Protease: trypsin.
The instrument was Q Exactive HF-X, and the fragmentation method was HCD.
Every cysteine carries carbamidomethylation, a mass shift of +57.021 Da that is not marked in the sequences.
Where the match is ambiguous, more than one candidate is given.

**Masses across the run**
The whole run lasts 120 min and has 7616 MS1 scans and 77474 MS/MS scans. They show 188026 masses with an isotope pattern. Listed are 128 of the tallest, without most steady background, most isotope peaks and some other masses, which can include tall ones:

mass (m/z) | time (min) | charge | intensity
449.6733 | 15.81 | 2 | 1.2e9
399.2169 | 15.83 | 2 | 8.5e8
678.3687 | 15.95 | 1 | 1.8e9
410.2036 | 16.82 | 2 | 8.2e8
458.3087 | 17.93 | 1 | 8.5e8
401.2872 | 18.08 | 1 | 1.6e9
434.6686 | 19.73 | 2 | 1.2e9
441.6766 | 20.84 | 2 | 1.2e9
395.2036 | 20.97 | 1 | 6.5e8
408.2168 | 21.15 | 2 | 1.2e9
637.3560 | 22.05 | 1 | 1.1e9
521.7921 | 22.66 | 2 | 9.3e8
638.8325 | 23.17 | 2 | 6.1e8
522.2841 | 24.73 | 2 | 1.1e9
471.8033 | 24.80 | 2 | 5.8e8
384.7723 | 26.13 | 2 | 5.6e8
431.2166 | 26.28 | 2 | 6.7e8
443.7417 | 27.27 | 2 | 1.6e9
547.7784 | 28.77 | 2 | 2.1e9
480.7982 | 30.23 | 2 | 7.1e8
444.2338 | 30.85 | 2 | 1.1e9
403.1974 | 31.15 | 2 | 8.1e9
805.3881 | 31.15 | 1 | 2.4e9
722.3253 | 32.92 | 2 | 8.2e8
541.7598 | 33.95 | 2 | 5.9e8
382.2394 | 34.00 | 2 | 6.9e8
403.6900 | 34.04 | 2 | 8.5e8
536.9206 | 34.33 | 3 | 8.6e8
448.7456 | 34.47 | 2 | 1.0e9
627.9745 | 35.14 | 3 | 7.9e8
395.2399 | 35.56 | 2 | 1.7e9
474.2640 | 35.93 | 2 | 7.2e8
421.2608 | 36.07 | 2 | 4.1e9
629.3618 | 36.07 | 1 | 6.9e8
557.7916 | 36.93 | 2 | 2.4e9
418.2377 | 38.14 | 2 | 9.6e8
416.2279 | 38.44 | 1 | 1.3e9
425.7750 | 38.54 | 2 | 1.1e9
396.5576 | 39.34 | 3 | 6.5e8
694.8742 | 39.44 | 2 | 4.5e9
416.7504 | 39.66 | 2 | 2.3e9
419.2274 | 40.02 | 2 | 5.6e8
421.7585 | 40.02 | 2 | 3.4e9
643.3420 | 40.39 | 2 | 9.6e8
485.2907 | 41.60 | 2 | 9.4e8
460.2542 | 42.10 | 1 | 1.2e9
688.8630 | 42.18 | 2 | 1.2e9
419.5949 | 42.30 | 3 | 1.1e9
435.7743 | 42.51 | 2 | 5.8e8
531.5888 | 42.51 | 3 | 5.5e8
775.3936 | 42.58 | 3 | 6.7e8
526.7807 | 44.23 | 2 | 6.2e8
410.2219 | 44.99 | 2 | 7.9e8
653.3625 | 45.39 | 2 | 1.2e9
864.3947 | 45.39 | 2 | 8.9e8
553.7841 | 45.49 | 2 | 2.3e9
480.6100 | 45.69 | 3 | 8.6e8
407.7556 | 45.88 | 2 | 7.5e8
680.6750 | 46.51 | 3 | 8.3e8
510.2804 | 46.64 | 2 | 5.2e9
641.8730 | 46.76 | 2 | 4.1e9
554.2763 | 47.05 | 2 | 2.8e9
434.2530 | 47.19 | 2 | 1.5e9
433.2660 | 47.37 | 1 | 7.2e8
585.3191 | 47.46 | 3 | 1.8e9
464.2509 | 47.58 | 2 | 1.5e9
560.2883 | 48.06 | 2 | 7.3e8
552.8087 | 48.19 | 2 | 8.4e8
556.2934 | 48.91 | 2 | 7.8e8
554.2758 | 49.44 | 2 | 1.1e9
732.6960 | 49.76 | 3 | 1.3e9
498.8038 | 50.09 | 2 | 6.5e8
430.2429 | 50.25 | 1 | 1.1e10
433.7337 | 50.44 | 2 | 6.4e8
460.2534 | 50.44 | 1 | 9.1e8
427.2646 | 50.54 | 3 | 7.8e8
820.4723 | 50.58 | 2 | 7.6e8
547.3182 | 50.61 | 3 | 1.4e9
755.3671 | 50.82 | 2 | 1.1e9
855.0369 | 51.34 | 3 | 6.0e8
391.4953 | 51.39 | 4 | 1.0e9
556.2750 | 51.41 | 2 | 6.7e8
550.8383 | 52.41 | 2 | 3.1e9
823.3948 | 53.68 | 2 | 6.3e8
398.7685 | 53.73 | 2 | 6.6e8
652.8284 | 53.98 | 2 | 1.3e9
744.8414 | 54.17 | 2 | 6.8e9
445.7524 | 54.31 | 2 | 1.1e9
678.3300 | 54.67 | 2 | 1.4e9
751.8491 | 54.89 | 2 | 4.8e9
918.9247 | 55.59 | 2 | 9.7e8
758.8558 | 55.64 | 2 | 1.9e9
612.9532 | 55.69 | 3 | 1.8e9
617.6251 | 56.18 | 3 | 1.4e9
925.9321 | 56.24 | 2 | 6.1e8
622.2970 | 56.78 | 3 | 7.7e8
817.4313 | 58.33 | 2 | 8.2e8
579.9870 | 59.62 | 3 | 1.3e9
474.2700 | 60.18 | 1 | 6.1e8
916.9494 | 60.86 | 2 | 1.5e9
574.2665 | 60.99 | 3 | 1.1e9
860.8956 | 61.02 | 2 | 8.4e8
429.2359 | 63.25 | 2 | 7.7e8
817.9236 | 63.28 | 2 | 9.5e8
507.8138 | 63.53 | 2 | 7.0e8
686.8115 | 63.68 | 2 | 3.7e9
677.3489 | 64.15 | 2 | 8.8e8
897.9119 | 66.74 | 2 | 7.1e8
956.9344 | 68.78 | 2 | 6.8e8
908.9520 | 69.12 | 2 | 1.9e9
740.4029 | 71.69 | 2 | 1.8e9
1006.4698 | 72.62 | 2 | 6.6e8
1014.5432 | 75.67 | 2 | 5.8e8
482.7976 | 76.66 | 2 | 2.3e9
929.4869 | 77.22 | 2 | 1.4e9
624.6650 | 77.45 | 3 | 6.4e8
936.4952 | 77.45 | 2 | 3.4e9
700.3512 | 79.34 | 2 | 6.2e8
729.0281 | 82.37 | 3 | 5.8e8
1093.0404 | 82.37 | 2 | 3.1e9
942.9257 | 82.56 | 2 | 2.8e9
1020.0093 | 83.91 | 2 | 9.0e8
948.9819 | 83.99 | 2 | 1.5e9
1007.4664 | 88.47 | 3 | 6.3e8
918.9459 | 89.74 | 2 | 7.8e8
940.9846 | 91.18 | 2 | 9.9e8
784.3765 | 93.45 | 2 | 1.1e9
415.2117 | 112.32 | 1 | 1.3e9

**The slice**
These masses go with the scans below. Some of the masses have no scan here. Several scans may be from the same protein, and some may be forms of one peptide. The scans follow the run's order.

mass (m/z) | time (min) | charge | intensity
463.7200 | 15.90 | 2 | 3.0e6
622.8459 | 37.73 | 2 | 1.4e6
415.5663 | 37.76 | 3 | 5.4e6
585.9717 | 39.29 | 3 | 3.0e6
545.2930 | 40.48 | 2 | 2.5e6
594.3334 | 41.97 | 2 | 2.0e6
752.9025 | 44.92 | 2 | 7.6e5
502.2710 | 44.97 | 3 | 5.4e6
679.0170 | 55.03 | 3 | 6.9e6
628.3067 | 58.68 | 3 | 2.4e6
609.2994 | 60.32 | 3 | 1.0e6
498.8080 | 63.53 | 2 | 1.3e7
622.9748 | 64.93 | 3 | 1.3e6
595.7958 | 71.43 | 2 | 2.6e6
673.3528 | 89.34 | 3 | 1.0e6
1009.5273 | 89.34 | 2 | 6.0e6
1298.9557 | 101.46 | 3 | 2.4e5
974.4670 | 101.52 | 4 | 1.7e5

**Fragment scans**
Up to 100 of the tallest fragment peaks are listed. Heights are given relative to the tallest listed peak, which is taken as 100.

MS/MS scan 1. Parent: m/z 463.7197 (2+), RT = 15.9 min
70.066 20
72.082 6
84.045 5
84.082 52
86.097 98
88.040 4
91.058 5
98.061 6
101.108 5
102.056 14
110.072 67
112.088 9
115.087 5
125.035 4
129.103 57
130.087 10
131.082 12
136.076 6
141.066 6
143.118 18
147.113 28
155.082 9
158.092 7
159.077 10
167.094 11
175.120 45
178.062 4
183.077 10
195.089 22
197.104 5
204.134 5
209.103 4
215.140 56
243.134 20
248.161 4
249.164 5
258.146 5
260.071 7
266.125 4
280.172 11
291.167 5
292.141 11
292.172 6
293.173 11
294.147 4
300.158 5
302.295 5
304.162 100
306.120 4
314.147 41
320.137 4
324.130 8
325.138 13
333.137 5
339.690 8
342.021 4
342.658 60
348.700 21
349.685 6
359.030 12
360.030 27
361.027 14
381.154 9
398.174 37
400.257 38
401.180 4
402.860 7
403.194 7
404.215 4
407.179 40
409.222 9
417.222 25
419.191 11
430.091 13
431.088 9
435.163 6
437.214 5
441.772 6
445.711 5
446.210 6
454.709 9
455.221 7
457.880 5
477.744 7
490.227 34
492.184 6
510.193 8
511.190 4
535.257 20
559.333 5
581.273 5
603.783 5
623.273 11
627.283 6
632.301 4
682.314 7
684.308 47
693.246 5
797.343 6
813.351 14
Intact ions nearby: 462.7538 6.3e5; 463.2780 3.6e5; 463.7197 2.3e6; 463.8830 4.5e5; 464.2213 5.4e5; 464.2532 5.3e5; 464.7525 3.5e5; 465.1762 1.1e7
Possible peptides: {"LEGHADER": "99%"}
Marked peaks: 84.05 is imm. E-H2O; 86.10 is imm. L/I; 88.04 is imm. D; 102.06 is imm. E; 110.07 is imm. H; 112.09 is imm. R-NH3; 158.09 is y1-NH3+; 167.09 is int. GH-CO; 175.12 is y1+; 195.09 is int. GH; 209.10 is int. HA; 215.14 is a2+; 243.13 is b2+; 266.13 is int. GHA; 300.16 is b3+; 304.16 is y2+; 306.12 is int. EGH-H2O; 314.15 is y5++; 324.13 is int. EGH; 342.66 is y6++; 381.15 is int. GHAD; 398.17 is y7-H2O++; 401.18 is y3-H2O+; 407.18 is y7++; 409.22 is a4+; 419.19 is y3+; 437.21 is b4+; 490.23 is y4+; 627.28 is y5+; 684.31 is y6+; 813.35 is y7+

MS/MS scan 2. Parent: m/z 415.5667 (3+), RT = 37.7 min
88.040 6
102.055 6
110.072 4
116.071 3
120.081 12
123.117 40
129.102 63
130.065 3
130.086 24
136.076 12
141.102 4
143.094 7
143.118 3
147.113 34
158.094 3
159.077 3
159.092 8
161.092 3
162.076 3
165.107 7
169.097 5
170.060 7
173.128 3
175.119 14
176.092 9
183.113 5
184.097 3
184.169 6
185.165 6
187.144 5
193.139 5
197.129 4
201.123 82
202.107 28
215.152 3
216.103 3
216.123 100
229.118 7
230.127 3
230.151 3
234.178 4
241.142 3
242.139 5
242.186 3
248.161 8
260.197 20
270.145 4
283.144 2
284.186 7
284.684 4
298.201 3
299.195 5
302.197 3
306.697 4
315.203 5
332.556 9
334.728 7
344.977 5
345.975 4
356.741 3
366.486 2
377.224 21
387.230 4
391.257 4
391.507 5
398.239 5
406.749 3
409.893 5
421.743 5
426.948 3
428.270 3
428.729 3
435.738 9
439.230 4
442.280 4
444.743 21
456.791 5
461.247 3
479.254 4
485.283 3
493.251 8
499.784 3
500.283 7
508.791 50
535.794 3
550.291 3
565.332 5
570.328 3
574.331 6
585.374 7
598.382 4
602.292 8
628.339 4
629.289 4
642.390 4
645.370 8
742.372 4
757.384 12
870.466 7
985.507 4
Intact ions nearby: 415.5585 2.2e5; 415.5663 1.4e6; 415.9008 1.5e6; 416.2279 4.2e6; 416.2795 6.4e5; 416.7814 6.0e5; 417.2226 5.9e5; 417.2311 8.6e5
Possible peptides: {"VTGVDREVIEK": "50%", "VTGVDREVEIK": "50%"}
The peaks leave doubt about the order of one residue pair.
Marked peaks, assuming the first: 88.04 is imm. D; 102.06 is imm. E; 129.10 is y1-H2O+; 130.09 is y1-NH3+; 147.11 is y1+; 173.13 is a2+; 183.11 is b2-H2O+; 201.12 is b2+; 230.15 is a3+; 387.23 is y6++; 409.89 is prec-NH3+++; 428.73 is b8++; 435.74 is y7-H2O++; 444.74 is y7++; 628.34 is b6+; 757.38 is b7+; 870.47 is y7-H2O+

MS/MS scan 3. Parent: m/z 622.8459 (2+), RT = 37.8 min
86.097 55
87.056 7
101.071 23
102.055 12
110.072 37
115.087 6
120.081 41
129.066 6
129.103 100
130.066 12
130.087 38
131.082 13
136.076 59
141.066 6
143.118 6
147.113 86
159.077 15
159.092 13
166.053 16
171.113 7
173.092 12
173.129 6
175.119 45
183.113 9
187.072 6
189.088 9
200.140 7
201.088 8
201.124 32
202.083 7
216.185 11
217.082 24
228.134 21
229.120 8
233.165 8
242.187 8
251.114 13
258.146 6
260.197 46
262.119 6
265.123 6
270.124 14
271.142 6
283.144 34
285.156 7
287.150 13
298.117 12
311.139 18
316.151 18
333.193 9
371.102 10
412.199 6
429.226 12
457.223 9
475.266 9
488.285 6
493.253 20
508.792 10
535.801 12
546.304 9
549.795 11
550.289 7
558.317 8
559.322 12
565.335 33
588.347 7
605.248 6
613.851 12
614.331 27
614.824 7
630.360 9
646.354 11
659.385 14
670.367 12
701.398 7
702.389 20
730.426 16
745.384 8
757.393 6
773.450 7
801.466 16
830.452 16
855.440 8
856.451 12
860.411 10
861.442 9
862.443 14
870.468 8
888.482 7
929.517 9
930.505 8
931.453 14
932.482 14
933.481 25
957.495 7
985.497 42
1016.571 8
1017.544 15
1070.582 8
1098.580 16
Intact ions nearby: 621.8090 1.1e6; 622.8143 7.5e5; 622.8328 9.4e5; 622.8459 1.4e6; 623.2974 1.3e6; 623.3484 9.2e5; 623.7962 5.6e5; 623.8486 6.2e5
Possible peptides: {"VTGVDREVEIK": "75%"}
Marked peaks: 86.10 is imm. L/I; 102.06 is imm. E; 129.10 is y1-H2O+; 130.09 is y1-NH3+; 147.11 is y1+; 173.13 is a2+; 183.11 is b2-H2O+; 201.12 is b2+; 242.19 is y2-H2O+; 258.15 is b3+; 260.20 is y2+; 493.25 is b9++; 549.80 is b10++; 614.33 is prec-NH3++; 757.39 is b7+; 773.45 is y6+; 856.45 is b8+; 870.47 is y7-H2O+; 888.48 is y7+; 985.50 is b9+; 1070.58 is a10+; 1098.58 is b10+

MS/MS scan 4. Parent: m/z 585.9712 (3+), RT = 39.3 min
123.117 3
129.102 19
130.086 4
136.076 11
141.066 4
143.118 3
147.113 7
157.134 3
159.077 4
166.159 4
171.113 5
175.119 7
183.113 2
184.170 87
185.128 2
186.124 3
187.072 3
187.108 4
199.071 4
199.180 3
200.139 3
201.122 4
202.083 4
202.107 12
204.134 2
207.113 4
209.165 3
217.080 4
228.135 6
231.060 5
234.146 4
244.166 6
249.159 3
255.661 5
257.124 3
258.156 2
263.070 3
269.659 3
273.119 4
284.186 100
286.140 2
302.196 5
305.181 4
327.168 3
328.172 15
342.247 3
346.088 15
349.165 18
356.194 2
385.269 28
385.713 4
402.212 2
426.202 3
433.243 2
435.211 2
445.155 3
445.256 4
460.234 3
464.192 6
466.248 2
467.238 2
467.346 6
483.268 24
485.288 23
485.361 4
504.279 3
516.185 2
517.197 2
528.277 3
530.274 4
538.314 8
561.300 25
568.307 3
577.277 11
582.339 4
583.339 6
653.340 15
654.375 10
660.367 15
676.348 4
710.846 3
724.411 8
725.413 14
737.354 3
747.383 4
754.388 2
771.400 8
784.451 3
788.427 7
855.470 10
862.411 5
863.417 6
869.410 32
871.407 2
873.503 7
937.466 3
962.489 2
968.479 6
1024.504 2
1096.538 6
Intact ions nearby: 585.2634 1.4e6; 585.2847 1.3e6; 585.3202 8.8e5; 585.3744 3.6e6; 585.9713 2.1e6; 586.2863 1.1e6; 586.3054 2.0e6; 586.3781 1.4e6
Possible peptides: {"RGNPLDTDVQVGAQASK": "99%"}
Marked peaks: 129.10 is y1-H2O+; 130.09 is y1-NH3+; 147.11 is y1+; 228.14 is int. VGA; 234.15 is y2+; 257.12 is int. GAQ; 269.66 is b5++; 305.18 is y3+; 327.17 is b6++; 328.17 is b3+; 356.19 is int. QVGA; 385.71 is y8-H2O++; 426.20 is b8-H2O++; 433.24 is y4+; 435.21 is b8++; 504.28 is y5+; 538.31 is b5+; 561.30 is y6+; 653.34 is b6+; 660.37 is y7+; 737.35 is b7-NH3+; 754.39 is b7+; 771.40 is y8-NH3+; 788.43 is y8+; 869.41 is b8+; 968.48 is b9+; 1096.54 is b10+
Likely co-fragmented peptide: DDDVAAVPPGGR (2+, m/z 584.78): 175.12 is y1+; 231.06 is b2+; 346.09 is b3+; 445.16 is b4+; 483.27 is y5+; 582.34 is y6+; 724.41 is y8+

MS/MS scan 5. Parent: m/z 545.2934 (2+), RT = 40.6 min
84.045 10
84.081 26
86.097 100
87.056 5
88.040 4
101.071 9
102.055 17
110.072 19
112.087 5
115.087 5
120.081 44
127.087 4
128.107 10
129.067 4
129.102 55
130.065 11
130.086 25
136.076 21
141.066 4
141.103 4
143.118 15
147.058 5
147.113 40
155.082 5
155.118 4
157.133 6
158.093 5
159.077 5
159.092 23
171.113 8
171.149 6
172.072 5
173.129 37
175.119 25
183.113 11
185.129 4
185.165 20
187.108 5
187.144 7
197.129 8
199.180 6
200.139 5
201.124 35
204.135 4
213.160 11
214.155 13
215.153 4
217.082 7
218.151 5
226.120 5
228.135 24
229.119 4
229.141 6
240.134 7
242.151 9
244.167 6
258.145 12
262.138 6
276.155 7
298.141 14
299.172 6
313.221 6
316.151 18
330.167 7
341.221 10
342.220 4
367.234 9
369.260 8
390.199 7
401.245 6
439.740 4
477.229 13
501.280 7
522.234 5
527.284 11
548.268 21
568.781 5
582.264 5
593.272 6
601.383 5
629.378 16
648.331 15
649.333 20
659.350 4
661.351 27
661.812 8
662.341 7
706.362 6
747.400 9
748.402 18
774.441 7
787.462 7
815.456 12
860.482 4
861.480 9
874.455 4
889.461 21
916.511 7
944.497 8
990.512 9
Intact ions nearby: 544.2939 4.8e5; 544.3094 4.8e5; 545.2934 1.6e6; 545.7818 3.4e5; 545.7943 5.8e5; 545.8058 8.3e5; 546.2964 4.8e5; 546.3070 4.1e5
Possible peptides: {"VTDILASGADK": "99%"}
Marked peaks: 84.08 is imm. K-NH3; 86.10 is imm. L/I; 88.04 is imm. D; 129.10 is y1-H2O+; 130.09 is y1-NH3+; 147.11 is y1+; 173.13 is a2+; 183.11 is b2-H2O+; 201.12 is b2+; 262.14 is y2+; 298.14 is b3-H2O+; 316.15 is b3+; 330.17 is int. TDI; 390.20 is y4+; 477.23 is y5+; 548.27 is y6+; 661.35 is y7+; 774.44 is y8+; 889.46 is y9+; 990.51 is y10+
Likely co-fragmented peptide: AGVIVVGETSR (2+, m/z 544.31): 129.07 is b2+; 175.12 is y1+; 228.14 is b3+; 341.22 is b4+; 648.33 is y6+; 747.40 is y7+; 860.48 is y8+

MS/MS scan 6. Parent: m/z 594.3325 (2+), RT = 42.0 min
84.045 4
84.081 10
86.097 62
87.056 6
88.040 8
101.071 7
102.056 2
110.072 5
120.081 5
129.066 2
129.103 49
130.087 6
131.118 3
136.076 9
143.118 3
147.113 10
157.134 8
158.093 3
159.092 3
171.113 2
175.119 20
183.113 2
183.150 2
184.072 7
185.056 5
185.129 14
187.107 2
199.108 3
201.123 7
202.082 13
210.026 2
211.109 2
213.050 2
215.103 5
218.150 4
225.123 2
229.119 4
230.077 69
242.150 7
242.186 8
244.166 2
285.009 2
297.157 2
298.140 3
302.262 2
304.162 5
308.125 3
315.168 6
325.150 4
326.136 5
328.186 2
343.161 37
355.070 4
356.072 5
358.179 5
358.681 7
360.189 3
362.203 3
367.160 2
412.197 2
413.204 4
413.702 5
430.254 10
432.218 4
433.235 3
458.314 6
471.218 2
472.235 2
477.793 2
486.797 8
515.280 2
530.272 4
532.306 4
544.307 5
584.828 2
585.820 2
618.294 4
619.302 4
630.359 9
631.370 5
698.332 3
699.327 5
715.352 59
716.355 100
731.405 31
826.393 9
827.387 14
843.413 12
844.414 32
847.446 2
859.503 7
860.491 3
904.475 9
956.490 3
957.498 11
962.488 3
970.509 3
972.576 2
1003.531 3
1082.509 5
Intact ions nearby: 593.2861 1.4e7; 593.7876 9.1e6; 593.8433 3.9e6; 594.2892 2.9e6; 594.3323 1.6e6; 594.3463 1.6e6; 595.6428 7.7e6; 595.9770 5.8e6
Possible peptides: {"LAVGDTVVASQK": "99%"}
Marked peaks: 84.05 is imm. Q-NH3; 84.08 is imm. K-NH3; 86.10 is imm. L/I; 88.04 is imm. D; 101.07 is imm. Q; 129.10 is y1-H2O+; 130.09 is y1-NH3+; 147.11 is y1+; 157.13 is a2+; 185.13 is b2+; 362.20 is y3+; 433.24 is y4+; 515.28 is y5-NH3+; 532.31 is y5+; 585.82 is prec-NH3++; 631.37 is y6+; 847.45 is y8+; 904.48 is y9+; 1003.53 is y10+

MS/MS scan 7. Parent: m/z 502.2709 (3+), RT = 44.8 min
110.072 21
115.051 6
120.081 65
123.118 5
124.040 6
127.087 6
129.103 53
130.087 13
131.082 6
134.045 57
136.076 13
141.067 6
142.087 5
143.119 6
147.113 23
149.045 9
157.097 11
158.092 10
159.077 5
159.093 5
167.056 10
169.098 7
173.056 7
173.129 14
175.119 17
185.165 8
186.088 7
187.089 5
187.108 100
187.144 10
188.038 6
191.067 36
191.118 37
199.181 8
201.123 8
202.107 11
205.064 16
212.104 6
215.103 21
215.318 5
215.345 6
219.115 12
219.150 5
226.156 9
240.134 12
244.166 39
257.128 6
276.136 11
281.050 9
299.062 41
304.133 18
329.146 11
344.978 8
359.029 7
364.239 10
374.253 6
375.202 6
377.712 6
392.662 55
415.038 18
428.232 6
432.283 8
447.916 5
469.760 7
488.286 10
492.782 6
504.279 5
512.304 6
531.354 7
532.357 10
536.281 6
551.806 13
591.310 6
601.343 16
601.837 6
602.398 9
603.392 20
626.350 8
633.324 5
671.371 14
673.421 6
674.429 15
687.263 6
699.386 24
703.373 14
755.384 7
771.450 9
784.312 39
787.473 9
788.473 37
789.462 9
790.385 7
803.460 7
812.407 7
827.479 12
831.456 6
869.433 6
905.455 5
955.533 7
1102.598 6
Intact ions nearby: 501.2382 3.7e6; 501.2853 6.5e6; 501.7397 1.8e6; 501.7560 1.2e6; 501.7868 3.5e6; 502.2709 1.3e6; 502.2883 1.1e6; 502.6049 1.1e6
Possible peptides: {"VGM(+15.99)VFQKPNPFPK": "99%"}
Marked peaks: 120.08 is imm. F; 129.10 is a2+; 130.09 is y1-NH3+; 147.11 is y1+; 157.10 is b2+; 226.16 is y2-H2O+; 240.13 is b3-CH4SO+; 244.17 is y2+; 276.14 is a3+; 304.13 is b3+; 375.20 is int. VFQ; 469.76 is y8-NH3++; 488.29 is y4+; 551.81 is y9++; 601.34 is y10++; 671.37 is y12-CH4SO++; 699.39 is y6+; 703.37 is y12++; 827.48 is y7+; 955.53 is y8+; 1102.60 is y9+
Likely co-fragmented peptide: DVNAAVATIK (2+, m/z 501.28): 215.10 is b2+; 329.15 is b3+; 432.28 is y4+; 531.35 is y5+; 673.42 is y7+; 787.47 is y8+

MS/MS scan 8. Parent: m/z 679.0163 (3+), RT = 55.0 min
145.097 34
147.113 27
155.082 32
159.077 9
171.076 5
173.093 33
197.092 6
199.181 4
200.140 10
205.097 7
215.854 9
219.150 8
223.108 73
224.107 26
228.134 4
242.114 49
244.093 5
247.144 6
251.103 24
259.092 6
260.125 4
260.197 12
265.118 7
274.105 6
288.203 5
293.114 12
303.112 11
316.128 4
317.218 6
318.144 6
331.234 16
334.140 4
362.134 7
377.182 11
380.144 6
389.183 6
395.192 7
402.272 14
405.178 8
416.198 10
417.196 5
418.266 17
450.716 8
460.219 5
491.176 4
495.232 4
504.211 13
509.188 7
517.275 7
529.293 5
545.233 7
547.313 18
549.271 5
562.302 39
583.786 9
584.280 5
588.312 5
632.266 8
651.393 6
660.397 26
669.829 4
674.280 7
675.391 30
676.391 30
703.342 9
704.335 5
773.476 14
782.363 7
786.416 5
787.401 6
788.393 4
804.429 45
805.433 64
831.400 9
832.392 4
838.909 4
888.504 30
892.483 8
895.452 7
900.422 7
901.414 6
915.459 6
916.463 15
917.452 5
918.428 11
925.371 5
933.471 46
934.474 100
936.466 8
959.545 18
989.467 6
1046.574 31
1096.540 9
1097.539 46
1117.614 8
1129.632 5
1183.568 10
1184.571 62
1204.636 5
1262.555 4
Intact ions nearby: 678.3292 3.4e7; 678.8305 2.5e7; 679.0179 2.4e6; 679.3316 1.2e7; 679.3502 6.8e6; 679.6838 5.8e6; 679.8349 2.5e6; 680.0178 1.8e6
Possible peptides: unidentified

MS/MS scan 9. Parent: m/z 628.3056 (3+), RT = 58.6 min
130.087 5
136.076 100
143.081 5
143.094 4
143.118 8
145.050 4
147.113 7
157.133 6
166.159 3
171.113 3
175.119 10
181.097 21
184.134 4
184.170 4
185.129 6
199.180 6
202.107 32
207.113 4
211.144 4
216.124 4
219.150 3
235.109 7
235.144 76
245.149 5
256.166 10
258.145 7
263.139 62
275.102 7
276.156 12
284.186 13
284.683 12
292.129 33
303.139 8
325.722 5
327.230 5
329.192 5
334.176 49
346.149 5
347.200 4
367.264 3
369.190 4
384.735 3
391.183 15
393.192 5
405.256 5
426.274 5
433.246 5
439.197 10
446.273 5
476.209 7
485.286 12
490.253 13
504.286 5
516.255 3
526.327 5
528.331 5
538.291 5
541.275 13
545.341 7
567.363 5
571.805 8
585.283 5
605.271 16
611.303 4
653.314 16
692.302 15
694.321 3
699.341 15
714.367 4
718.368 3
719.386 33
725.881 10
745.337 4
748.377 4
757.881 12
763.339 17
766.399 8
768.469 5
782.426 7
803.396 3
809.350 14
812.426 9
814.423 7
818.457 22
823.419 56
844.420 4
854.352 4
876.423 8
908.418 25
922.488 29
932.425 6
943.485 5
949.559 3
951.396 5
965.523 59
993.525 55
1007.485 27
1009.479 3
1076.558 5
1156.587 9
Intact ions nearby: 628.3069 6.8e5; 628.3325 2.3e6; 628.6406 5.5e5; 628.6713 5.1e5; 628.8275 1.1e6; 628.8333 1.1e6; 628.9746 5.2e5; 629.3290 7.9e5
Possible peptides: {"KGVM(+15.99)DFDVVIASPDAM(+15.99)R": "90%"}
Marked peaks: 175.12 is y1+; 303.14 is y5++; 329.19 is y3-CH4SO+; 393.19 is y3+; 541.28 is y5-CH4SO+; 605.27 is y5+; 692.30 is y6+; 694.32 is b6+; 699.34 is y7-CH4SO+; 763.34 is y7+; 809.35 is b7+; 812.43 is y8-CH4SO+; 844.42 is b8-CH4SO+; 876.42 is y8+; 908.42 is b8+; 943.49 is b9-CH4SO+; 1007.49 is b9+
Likely co-fragmented peptide: VYAVGLYVDEK (2+, m/z 628.33): 147.11 is y1+; 263.14 is b2+; 276.16 is y2+; 334.18 is b3+; 391.18 is y3+; 433.25 is b4+; 490.25 is y4+; 653.31 is y5+; 766.40 is y6+; 823.42 is y7+; 922.49 is y8+; 993.53 is y9+; 1156.59 is y10+

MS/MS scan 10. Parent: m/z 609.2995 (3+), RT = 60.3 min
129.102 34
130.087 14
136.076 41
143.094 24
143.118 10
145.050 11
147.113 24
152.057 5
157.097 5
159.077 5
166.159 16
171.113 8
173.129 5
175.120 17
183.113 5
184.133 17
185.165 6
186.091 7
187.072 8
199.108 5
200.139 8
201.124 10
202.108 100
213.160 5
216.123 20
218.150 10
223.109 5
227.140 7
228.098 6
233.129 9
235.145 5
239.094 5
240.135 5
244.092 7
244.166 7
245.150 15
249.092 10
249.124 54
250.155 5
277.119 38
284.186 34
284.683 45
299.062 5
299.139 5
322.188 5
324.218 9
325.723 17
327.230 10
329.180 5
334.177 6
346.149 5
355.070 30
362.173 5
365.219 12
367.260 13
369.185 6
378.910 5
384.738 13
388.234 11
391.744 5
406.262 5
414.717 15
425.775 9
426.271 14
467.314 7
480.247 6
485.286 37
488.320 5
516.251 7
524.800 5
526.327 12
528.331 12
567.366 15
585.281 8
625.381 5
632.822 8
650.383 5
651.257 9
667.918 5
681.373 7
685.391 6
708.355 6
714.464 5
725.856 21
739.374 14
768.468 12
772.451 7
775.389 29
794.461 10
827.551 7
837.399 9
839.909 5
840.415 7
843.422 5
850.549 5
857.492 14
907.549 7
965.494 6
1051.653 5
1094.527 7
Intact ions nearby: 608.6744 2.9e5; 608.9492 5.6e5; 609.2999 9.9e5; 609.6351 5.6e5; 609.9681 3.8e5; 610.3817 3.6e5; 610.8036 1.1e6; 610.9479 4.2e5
Possible peptides: {"FEVGEGIEKEEVDFAK": "99%"}
Marked peaks: 129.10 is y1-H2O+; 130.09 is y1-NH3+; 147.11 is y1+; 183.11 is y3++; 200.14 is y2-H2O+; 201.12 is y2-NH3+; 218.15 is y2+; 244.09 is int. GEG; 249.12 is a2+; 277.12 is b2+; 362.17 is int. VDF; 365.22 is y3+; 480.25 is y4+; 632.82 is y11++; 708.36 is y6+; 725.86 is y13++; 775.39 is y14++; 837.40 is y7+; 839.91 is y15++; 840.42 is y15++ iso1; 965.49 is y8+; 1094.53 is y9+

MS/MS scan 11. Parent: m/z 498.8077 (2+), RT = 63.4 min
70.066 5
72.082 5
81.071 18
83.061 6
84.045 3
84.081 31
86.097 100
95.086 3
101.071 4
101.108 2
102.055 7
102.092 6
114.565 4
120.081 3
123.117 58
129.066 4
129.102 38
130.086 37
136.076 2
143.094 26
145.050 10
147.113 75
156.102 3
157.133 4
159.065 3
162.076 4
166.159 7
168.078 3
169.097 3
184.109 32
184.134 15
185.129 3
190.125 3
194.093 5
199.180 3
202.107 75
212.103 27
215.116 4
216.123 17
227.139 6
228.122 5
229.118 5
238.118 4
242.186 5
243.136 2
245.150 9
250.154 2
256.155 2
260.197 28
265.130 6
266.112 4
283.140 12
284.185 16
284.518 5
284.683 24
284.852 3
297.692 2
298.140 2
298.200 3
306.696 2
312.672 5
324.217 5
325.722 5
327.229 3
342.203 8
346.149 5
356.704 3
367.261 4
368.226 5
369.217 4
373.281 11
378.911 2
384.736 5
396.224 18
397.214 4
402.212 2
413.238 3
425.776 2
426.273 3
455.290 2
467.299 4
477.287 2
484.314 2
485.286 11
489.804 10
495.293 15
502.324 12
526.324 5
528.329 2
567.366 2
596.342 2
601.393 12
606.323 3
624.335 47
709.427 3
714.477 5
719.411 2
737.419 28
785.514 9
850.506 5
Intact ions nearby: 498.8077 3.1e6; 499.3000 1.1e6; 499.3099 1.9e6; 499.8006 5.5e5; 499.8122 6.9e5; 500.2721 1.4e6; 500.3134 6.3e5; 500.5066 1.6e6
Possible peptides: no peptide assigned

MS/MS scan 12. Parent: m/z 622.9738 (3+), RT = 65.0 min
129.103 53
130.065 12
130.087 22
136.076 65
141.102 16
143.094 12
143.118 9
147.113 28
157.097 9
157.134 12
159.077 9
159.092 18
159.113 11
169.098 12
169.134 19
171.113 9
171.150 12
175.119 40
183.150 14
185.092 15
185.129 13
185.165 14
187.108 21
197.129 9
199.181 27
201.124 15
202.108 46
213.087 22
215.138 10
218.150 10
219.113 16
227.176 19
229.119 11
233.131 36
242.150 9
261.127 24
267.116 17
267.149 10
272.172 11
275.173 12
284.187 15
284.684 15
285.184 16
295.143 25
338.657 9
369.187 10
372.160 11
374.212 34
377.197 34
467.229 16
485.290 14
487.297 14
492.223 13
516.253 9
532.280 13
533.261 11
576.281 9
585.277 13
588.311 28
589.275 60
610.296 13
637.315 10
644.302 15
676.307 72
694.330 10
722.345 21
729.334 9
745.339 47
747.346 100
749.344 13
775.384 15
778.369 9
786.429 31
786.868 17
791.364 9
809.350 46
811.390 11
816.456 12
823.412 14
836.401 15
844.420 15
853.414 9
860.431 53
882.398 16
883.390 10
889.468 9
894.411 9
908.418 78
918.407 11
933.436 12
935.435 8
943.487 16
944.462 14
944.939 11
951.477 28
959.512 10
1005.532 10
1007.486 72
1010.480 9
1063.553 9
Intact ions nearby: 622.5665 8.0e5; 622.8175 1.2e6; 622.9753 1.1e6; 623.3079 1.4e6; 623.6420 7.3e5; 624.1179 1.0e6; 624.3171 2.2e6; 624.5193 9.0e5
Relative to scan 9, the neutral mass is about 16.00 Da lighter. Shared peaks include scan 9's b6+, b7+, b8+, b9+ and y1+. Moved by the same mass, divided by the ion's charge: scan 9's y3+ to 377.20, y5+ to 589.28, y5++ to 295.14, y6+ to 676.31, y7+ to 747.35.
Possible peptides: {"KGVM(+15.99)DFDVVIASPDAMR": "99%"}
Marked peaks: 169.10 is b2-NH3+; 175.12 is y1+; 295.14 is y5++; 338.66 is y6++; 377.20 is y3+; 492.22 is y4+; 589.28 is y5+; 676.31 is y6+; 694.33 is b6+; 729.33 is y7-H2O+; 747.35 is y7+; 809.35 is b7+; 844.42 is b8-CH4SO+; 860.43 is y8+; 908.42 is b8+; 943.49 is b9-CH4SO+; 1007.49 is b9+
Likely co-fragmented peptide: M(+15.99)LILLTDVEGVYNKHPDEEGAK (4+, m/z 622.57): 147.11 is y1+; 218.15 is y2+; 261.13 is b2+; 275.17 is y3+; 374.21 is b3+; 487.30 is b4+; 533.26 is y5+; 745.34 is y7+; 816.46 is b7+; 882.40 is y8+

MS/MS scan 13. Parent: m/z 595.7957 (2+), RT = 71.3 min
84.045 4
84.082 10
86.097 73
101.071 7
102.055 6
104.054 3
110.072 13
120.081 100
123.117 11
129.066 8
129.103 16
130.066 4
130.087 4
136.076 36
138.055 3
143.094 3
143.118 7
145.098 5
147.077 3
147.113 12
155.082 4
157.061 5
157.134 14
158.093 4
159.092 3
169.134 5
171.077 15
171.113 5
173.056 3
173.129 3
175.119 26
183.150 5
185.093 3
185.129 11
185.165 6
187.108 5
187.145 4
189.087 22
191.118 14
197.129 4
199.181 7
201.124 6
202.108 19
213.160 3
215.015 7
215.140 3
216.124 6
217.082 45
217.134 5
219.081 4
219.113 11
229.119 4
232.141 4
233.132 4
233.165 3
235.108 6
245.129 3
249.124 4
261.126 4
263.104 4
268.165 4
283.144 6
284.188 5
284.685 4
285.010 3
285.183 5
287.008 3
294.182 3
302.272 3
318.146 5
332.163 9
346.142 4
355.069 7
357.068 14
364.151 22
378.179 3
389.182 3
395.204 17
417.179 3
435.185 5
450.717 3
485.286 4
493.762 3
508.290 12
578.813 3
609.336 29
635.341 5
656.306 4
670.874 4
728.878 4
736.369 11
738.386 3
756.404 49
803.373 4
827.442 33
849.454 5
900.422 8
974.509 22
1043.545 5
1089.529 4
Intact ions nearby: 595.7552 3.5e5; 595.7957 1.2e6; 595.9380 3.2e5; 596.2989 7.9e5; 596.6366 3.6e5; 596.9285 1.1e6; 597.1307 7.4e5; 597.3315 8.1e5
Possible peptides: {"TDFAFTLGYR": "99%"}
Marked peaks: 86.10 is imm. L/I; 120.08 is imm. F; 136.08 is imm. Y; 143.12 is int. LG-CO; 158.09 is y1-NH3+; 171.11 is int. LG; 175.12 is y1+; 187.15 is int. TL-CO; 189.09 is a2+; 191.12 is int. FA-CO; 197.13 is int. TL-H2O; 215.14 is int. TL; 217.08 is b2+; 219.11 is int. FA; 235.11 is int. DF-CO; 249.12 is int. FT; 263.10 is int. DF; 346.14 is b3-H2O+; 364.15 is b3+; 378.18 is y3-NH3+; 395.20 is y3+; 417.18 is b4-H2O+; 435.19 is b4+; 508.29 is y4+; 609.34 is y5+; 738.39 is y6-H2O+; 756.40 is y6+; 827.44 is y7+; 974.51 is y8+; 1089.53 is y9+

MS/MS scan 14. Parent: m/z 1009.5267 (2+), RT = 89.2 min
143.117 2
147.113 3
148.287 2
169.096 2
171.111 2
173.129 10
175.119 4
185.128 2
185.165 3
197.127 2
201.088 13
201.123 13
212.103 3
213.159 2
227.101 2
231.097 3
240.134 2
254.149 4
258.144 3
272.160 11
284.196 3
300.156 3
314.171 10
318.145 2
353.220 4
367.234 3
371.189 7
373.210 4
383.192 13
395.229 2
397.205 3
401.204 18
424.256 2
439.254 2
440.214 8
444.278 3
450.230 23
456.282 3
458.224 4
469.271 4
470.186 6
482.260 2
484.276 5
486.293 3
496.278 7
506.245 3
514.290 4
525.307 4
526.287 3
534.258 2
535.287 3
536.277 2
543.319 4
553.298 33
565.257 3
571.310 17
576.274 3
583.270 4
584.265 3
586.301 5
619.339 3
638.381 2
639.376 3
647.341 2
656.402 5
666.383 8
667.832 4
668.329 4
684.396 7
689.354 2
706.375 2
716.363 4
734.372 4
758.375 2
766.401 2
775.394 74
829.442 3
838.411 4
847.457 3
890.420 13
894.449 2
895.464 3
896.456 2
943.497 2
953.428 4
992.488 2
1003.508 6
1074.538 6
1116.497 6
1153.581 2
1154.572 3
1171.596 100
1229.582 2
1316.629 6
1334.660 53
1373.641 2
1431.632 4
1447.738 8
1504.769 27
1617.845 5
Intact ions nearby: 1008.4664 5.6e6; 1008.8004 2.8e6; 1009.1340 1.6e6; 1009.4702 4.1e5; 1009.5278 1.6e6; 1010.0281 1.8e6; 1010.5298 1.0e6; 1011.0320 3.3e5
Possible peptides: {"SIAELGIYPAIDPLDSTSR": "99%"}
Marked peaks: 143.12 is int. LG-CO; 169.10 is int. PA; 171.11 is int. LG; 173.13 is a2+; 175.12 is y1+; 185.13 is int. IA; 201.09 is int. AE; 201.12 is b2+; 254.15 is b3-H2O+; 272.16 is b3+; 284.20 is int. LGI; 300.16 is int. ELG; 314.17 is int. IAE; 371.19 is int. AELG; 373.21 is a4+; 383.19 is b4-H2O+; 397.21 is int. PAID; 401.20 is b4+; 439.25 is int. IDPL; 450.23 is y4+; 486.29 is a5+; 496.28 is b5-H2O+; 514.29 is b5+; 553.30 is b6-H2O+; 565.26 is y5+; 571.31 is b6+; 586.30 is y11++; 656.40 is a7+; 666.38 is b7-H2O+; 667.83 is y12++; 668.33 is y12++ iso1; 684.40 is b7+; 758.38 is y7-NH3+; 775.39 is y7+; 829.44 is b8-H2O+; 847.46 is b8+; 890.42 is y8+; 1003.51 is y9+; 1074.54 is y10+; 1153.58 is y11-H2O+; 1154.57 is y11-NH3+; 1171.60 is y11+; 1334.66 is y12+; 1447.74 is y13+; 1504.77 is y14+; 1617.85 is y15+

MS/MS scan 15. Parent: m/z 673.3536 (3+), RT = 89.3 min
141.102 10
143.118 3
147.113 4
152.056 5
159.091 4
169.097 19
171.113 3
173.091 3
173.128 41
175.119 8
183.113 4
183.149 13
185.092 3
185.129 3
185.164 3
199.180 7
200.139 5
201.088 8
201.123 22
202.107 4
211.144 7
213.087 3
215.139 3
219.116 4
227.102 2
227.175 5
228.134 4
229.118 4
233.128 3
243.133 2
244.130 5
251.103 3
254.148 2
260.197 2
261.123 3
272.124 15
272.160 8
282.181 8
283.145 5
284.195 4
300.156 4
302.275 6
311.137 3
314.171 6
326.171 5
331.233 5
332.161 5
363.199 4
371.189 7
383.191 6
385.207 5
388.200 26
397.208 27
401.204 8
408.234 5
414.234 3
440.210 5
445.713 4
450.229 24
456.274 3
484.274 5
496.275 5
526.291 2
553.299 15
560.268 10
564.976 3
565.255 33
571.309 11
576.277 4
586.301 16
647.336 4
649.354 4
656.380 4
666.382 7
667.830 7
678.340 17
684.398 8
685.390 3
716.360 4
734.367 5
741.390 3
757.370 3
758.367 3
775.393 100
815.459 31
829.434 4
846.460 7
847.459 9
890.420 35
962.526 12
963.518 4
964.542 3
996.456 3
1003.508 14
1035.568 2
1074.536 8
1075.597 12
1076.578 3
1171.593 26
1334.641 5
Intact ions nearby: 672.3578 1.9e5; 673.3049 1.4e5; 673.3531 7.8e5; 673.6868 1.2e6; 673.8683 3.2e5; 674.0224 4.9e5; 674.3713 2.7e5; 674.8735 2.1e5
The same neutral mass as scan 14, at another charge and at about the same time. Recurring here: that scan's y5+, y7+, y8+, y9+, y10+, y11+, y11++ and y12++.
Possible peptides: {"SIAELGIYPAIDPLDSTSR": "99%"}
Marked peaks: 141.10 is int. PA-CO; 143.12 is int. LG-CO; 169.10 is int. PA; 171.11 is int. LG; 173.09 is int. AE-CO; 173.13 is a2+; 175.12 is y1+; 183.11 is b2-H2O+; 183.15 is int. PL-CO; 185.09 is int. DP-CO; 185.13 is int. IA; 201.09 is int. AE; 201.12 is b2+; 211.14 is int. PL; 213.09 is int. DP; 215.14 is int. EL-CO; 229.12 is int. ID; 233.13 is int. YP-CO; 243.13 is int. EL; 254.15 is b3-H2O+; 261.12 is int. YP; 272.16 is b3+; 282.18 is int. PAI; 284.20 is int. LGI; 300.16 is int. ELG; 314.17 is int. IAE; 326.17 is int. IDP; 332.16 is int. YPA; 363.20 is y3+; 371.19 is int. AELG; 383.19 is b4-H2O+; 388.20 is y7++; 397.21 is int. PAID; 401.20 is b4+; 445.71 is y8++; 450.23 is y4+; 496.28 is b5-H2O+; 553.30 is b6-H2O+; 565.26 is y5+; 571.31 is b6+; 586.30 is y11++; 666.38 is b7-H2O+; 667.83 is y12++; 678.34 is y6+; 684.40 is b7+; 758.37 is y7-NH3+; 775.39 is y7+; 847.46 is b8+; 890.42 is y8+; 1003.51 is y9+; 1074.54 is y10+; 1171.59 is y11+

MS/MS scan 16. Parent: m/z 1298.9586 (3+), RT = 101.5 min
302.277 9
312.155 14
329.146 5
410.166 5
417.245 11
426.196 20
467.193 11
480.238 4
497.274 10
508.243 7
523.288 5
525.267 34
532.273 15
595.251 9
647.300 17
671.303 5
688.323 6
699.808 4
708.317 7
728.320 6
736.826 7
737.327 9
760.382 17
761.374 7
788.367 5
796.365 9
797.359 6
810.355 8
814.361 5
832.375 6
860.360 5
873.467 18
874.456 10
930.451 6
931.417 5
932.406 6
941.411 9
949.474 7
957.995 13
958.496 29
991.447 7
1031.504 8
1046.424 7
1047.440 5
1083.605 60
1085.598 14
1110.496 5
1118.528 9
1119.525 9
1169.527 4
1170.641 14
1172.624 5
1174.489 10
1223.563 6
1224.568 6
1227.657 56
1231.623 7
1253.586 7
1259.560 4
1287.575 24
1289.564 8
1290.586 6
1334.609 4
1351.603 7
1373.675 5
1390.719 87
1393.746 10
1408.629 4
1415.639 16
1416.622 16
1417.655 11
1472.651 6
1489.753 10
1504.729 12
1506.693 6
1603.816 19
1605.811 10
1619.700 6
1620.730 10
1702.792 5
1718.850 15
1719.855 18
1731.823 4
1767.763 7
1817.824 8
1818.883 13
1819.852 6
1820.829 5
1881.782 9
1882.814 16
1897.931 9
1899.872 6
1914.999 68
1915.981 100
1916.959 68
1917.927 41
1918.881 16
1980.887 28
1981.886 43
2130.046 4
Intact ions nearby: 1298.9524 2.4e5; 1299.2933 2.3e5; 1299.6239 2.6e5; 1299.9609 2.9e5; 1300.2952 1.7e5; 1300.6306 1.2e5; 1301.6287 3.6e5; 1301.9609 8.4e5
Possible peptides: {"VM(+15.99)TM(+15.99)DLHADQIQGFFDVPVDNVYGSPILLDDIER": "99%"}
Marked peaks: 312.16 is int. DVP; 329.15 is int. VDN; 417.25 is y3+; 426.20 is int. PVDN; 467.19 is int. GFFD; 525.27 is int. PVDNV; 532.27 is y4+; 647.30 is y5+; 699.81 is b12-NH3++; 708.32 is b12++; 728.32 is b13-NH3++; 736.83 is b13++; 737.33 is b13++ iso1; 760.38 is y6+; 796.37 is b7-CH4SO+; 810.36 is b14++; 860.36 is b7+; 873.47 is y7+; 932.41 is b16-H2O++; 941.41 is b16++; 949.47 is y17-NH3++; 958.00 is y17++; 958.50 is y17++ iso1; 1046.42 is b9+; 1083.61 is y9+; 1110.50 is b10-CH4SO+; 1170.64 is y10+; 1174.49 is b10+; 1227.66 is y11+; 1231.62 is y22-H2O++; 1287.58 is b11+; 1334.61 is b23++; 1373.68 is y12-NH3+; 1390.72 is y12+; 1415.64 is b12+; 1472.65 is b13+; 1603.82 is y14+; 1619.70 is b14+; 1702.79 is b15-CH4SO+; 1718.85 is y15+; 1719.86 is y15+ iso1; 1817.82 is b16-CH4SO+; 1897.93 is y17-NH3+; 1915.00 is y17+; 1980.89 is b17+; 1981.89 is b17+ iso1

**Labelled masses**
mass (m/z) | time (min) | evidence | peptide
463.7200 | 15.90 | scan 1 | LEGHADER
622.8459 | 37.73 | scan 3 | VTGVDREVEIK (uncertain)
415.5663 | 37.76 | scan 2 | VTGVDREVIEK (uncertain)
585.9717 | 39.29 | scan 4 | RGNPLDTDVQVGAQASK
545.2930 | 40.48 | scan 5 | VTDILASGADK
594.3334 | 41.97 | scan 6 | LAVGDTVVASQK
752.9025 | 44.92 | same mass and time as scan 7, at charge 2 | VGM(+15.99)VFQKPNPFPK
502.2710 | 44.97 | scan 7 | VGM(+15.99)VFQKPNPFPK
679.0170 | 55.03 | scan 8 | unassigned
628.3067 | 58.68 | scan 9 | KGVM(+15.99)DFDVVIASPDAM(+15.99)R
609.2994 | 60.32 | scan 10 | FEVGEGIEKEEVDFAK
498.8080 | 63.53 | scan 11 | unassigned
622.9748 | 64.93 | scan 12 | KGVM(+15.99)DFDVVIASPDAMR
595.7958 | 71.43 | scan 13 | TDFAFTLGYR
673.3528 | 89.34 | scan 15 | SIAELGIYPAIDPLDSTSR
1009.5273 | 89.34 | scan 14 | SIAELGIYPAIDPLDSTSR
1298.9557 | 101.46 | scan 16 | VM(+15.99)TM(+15.99)DLHADQIQGFFDVPVDNVYGSPILLDDIER
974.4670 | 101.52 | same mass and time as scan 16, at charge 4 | VM(+15.99)TM(+15.99)DLHADQIQGFFDVPVDNVYGSPILLDDIER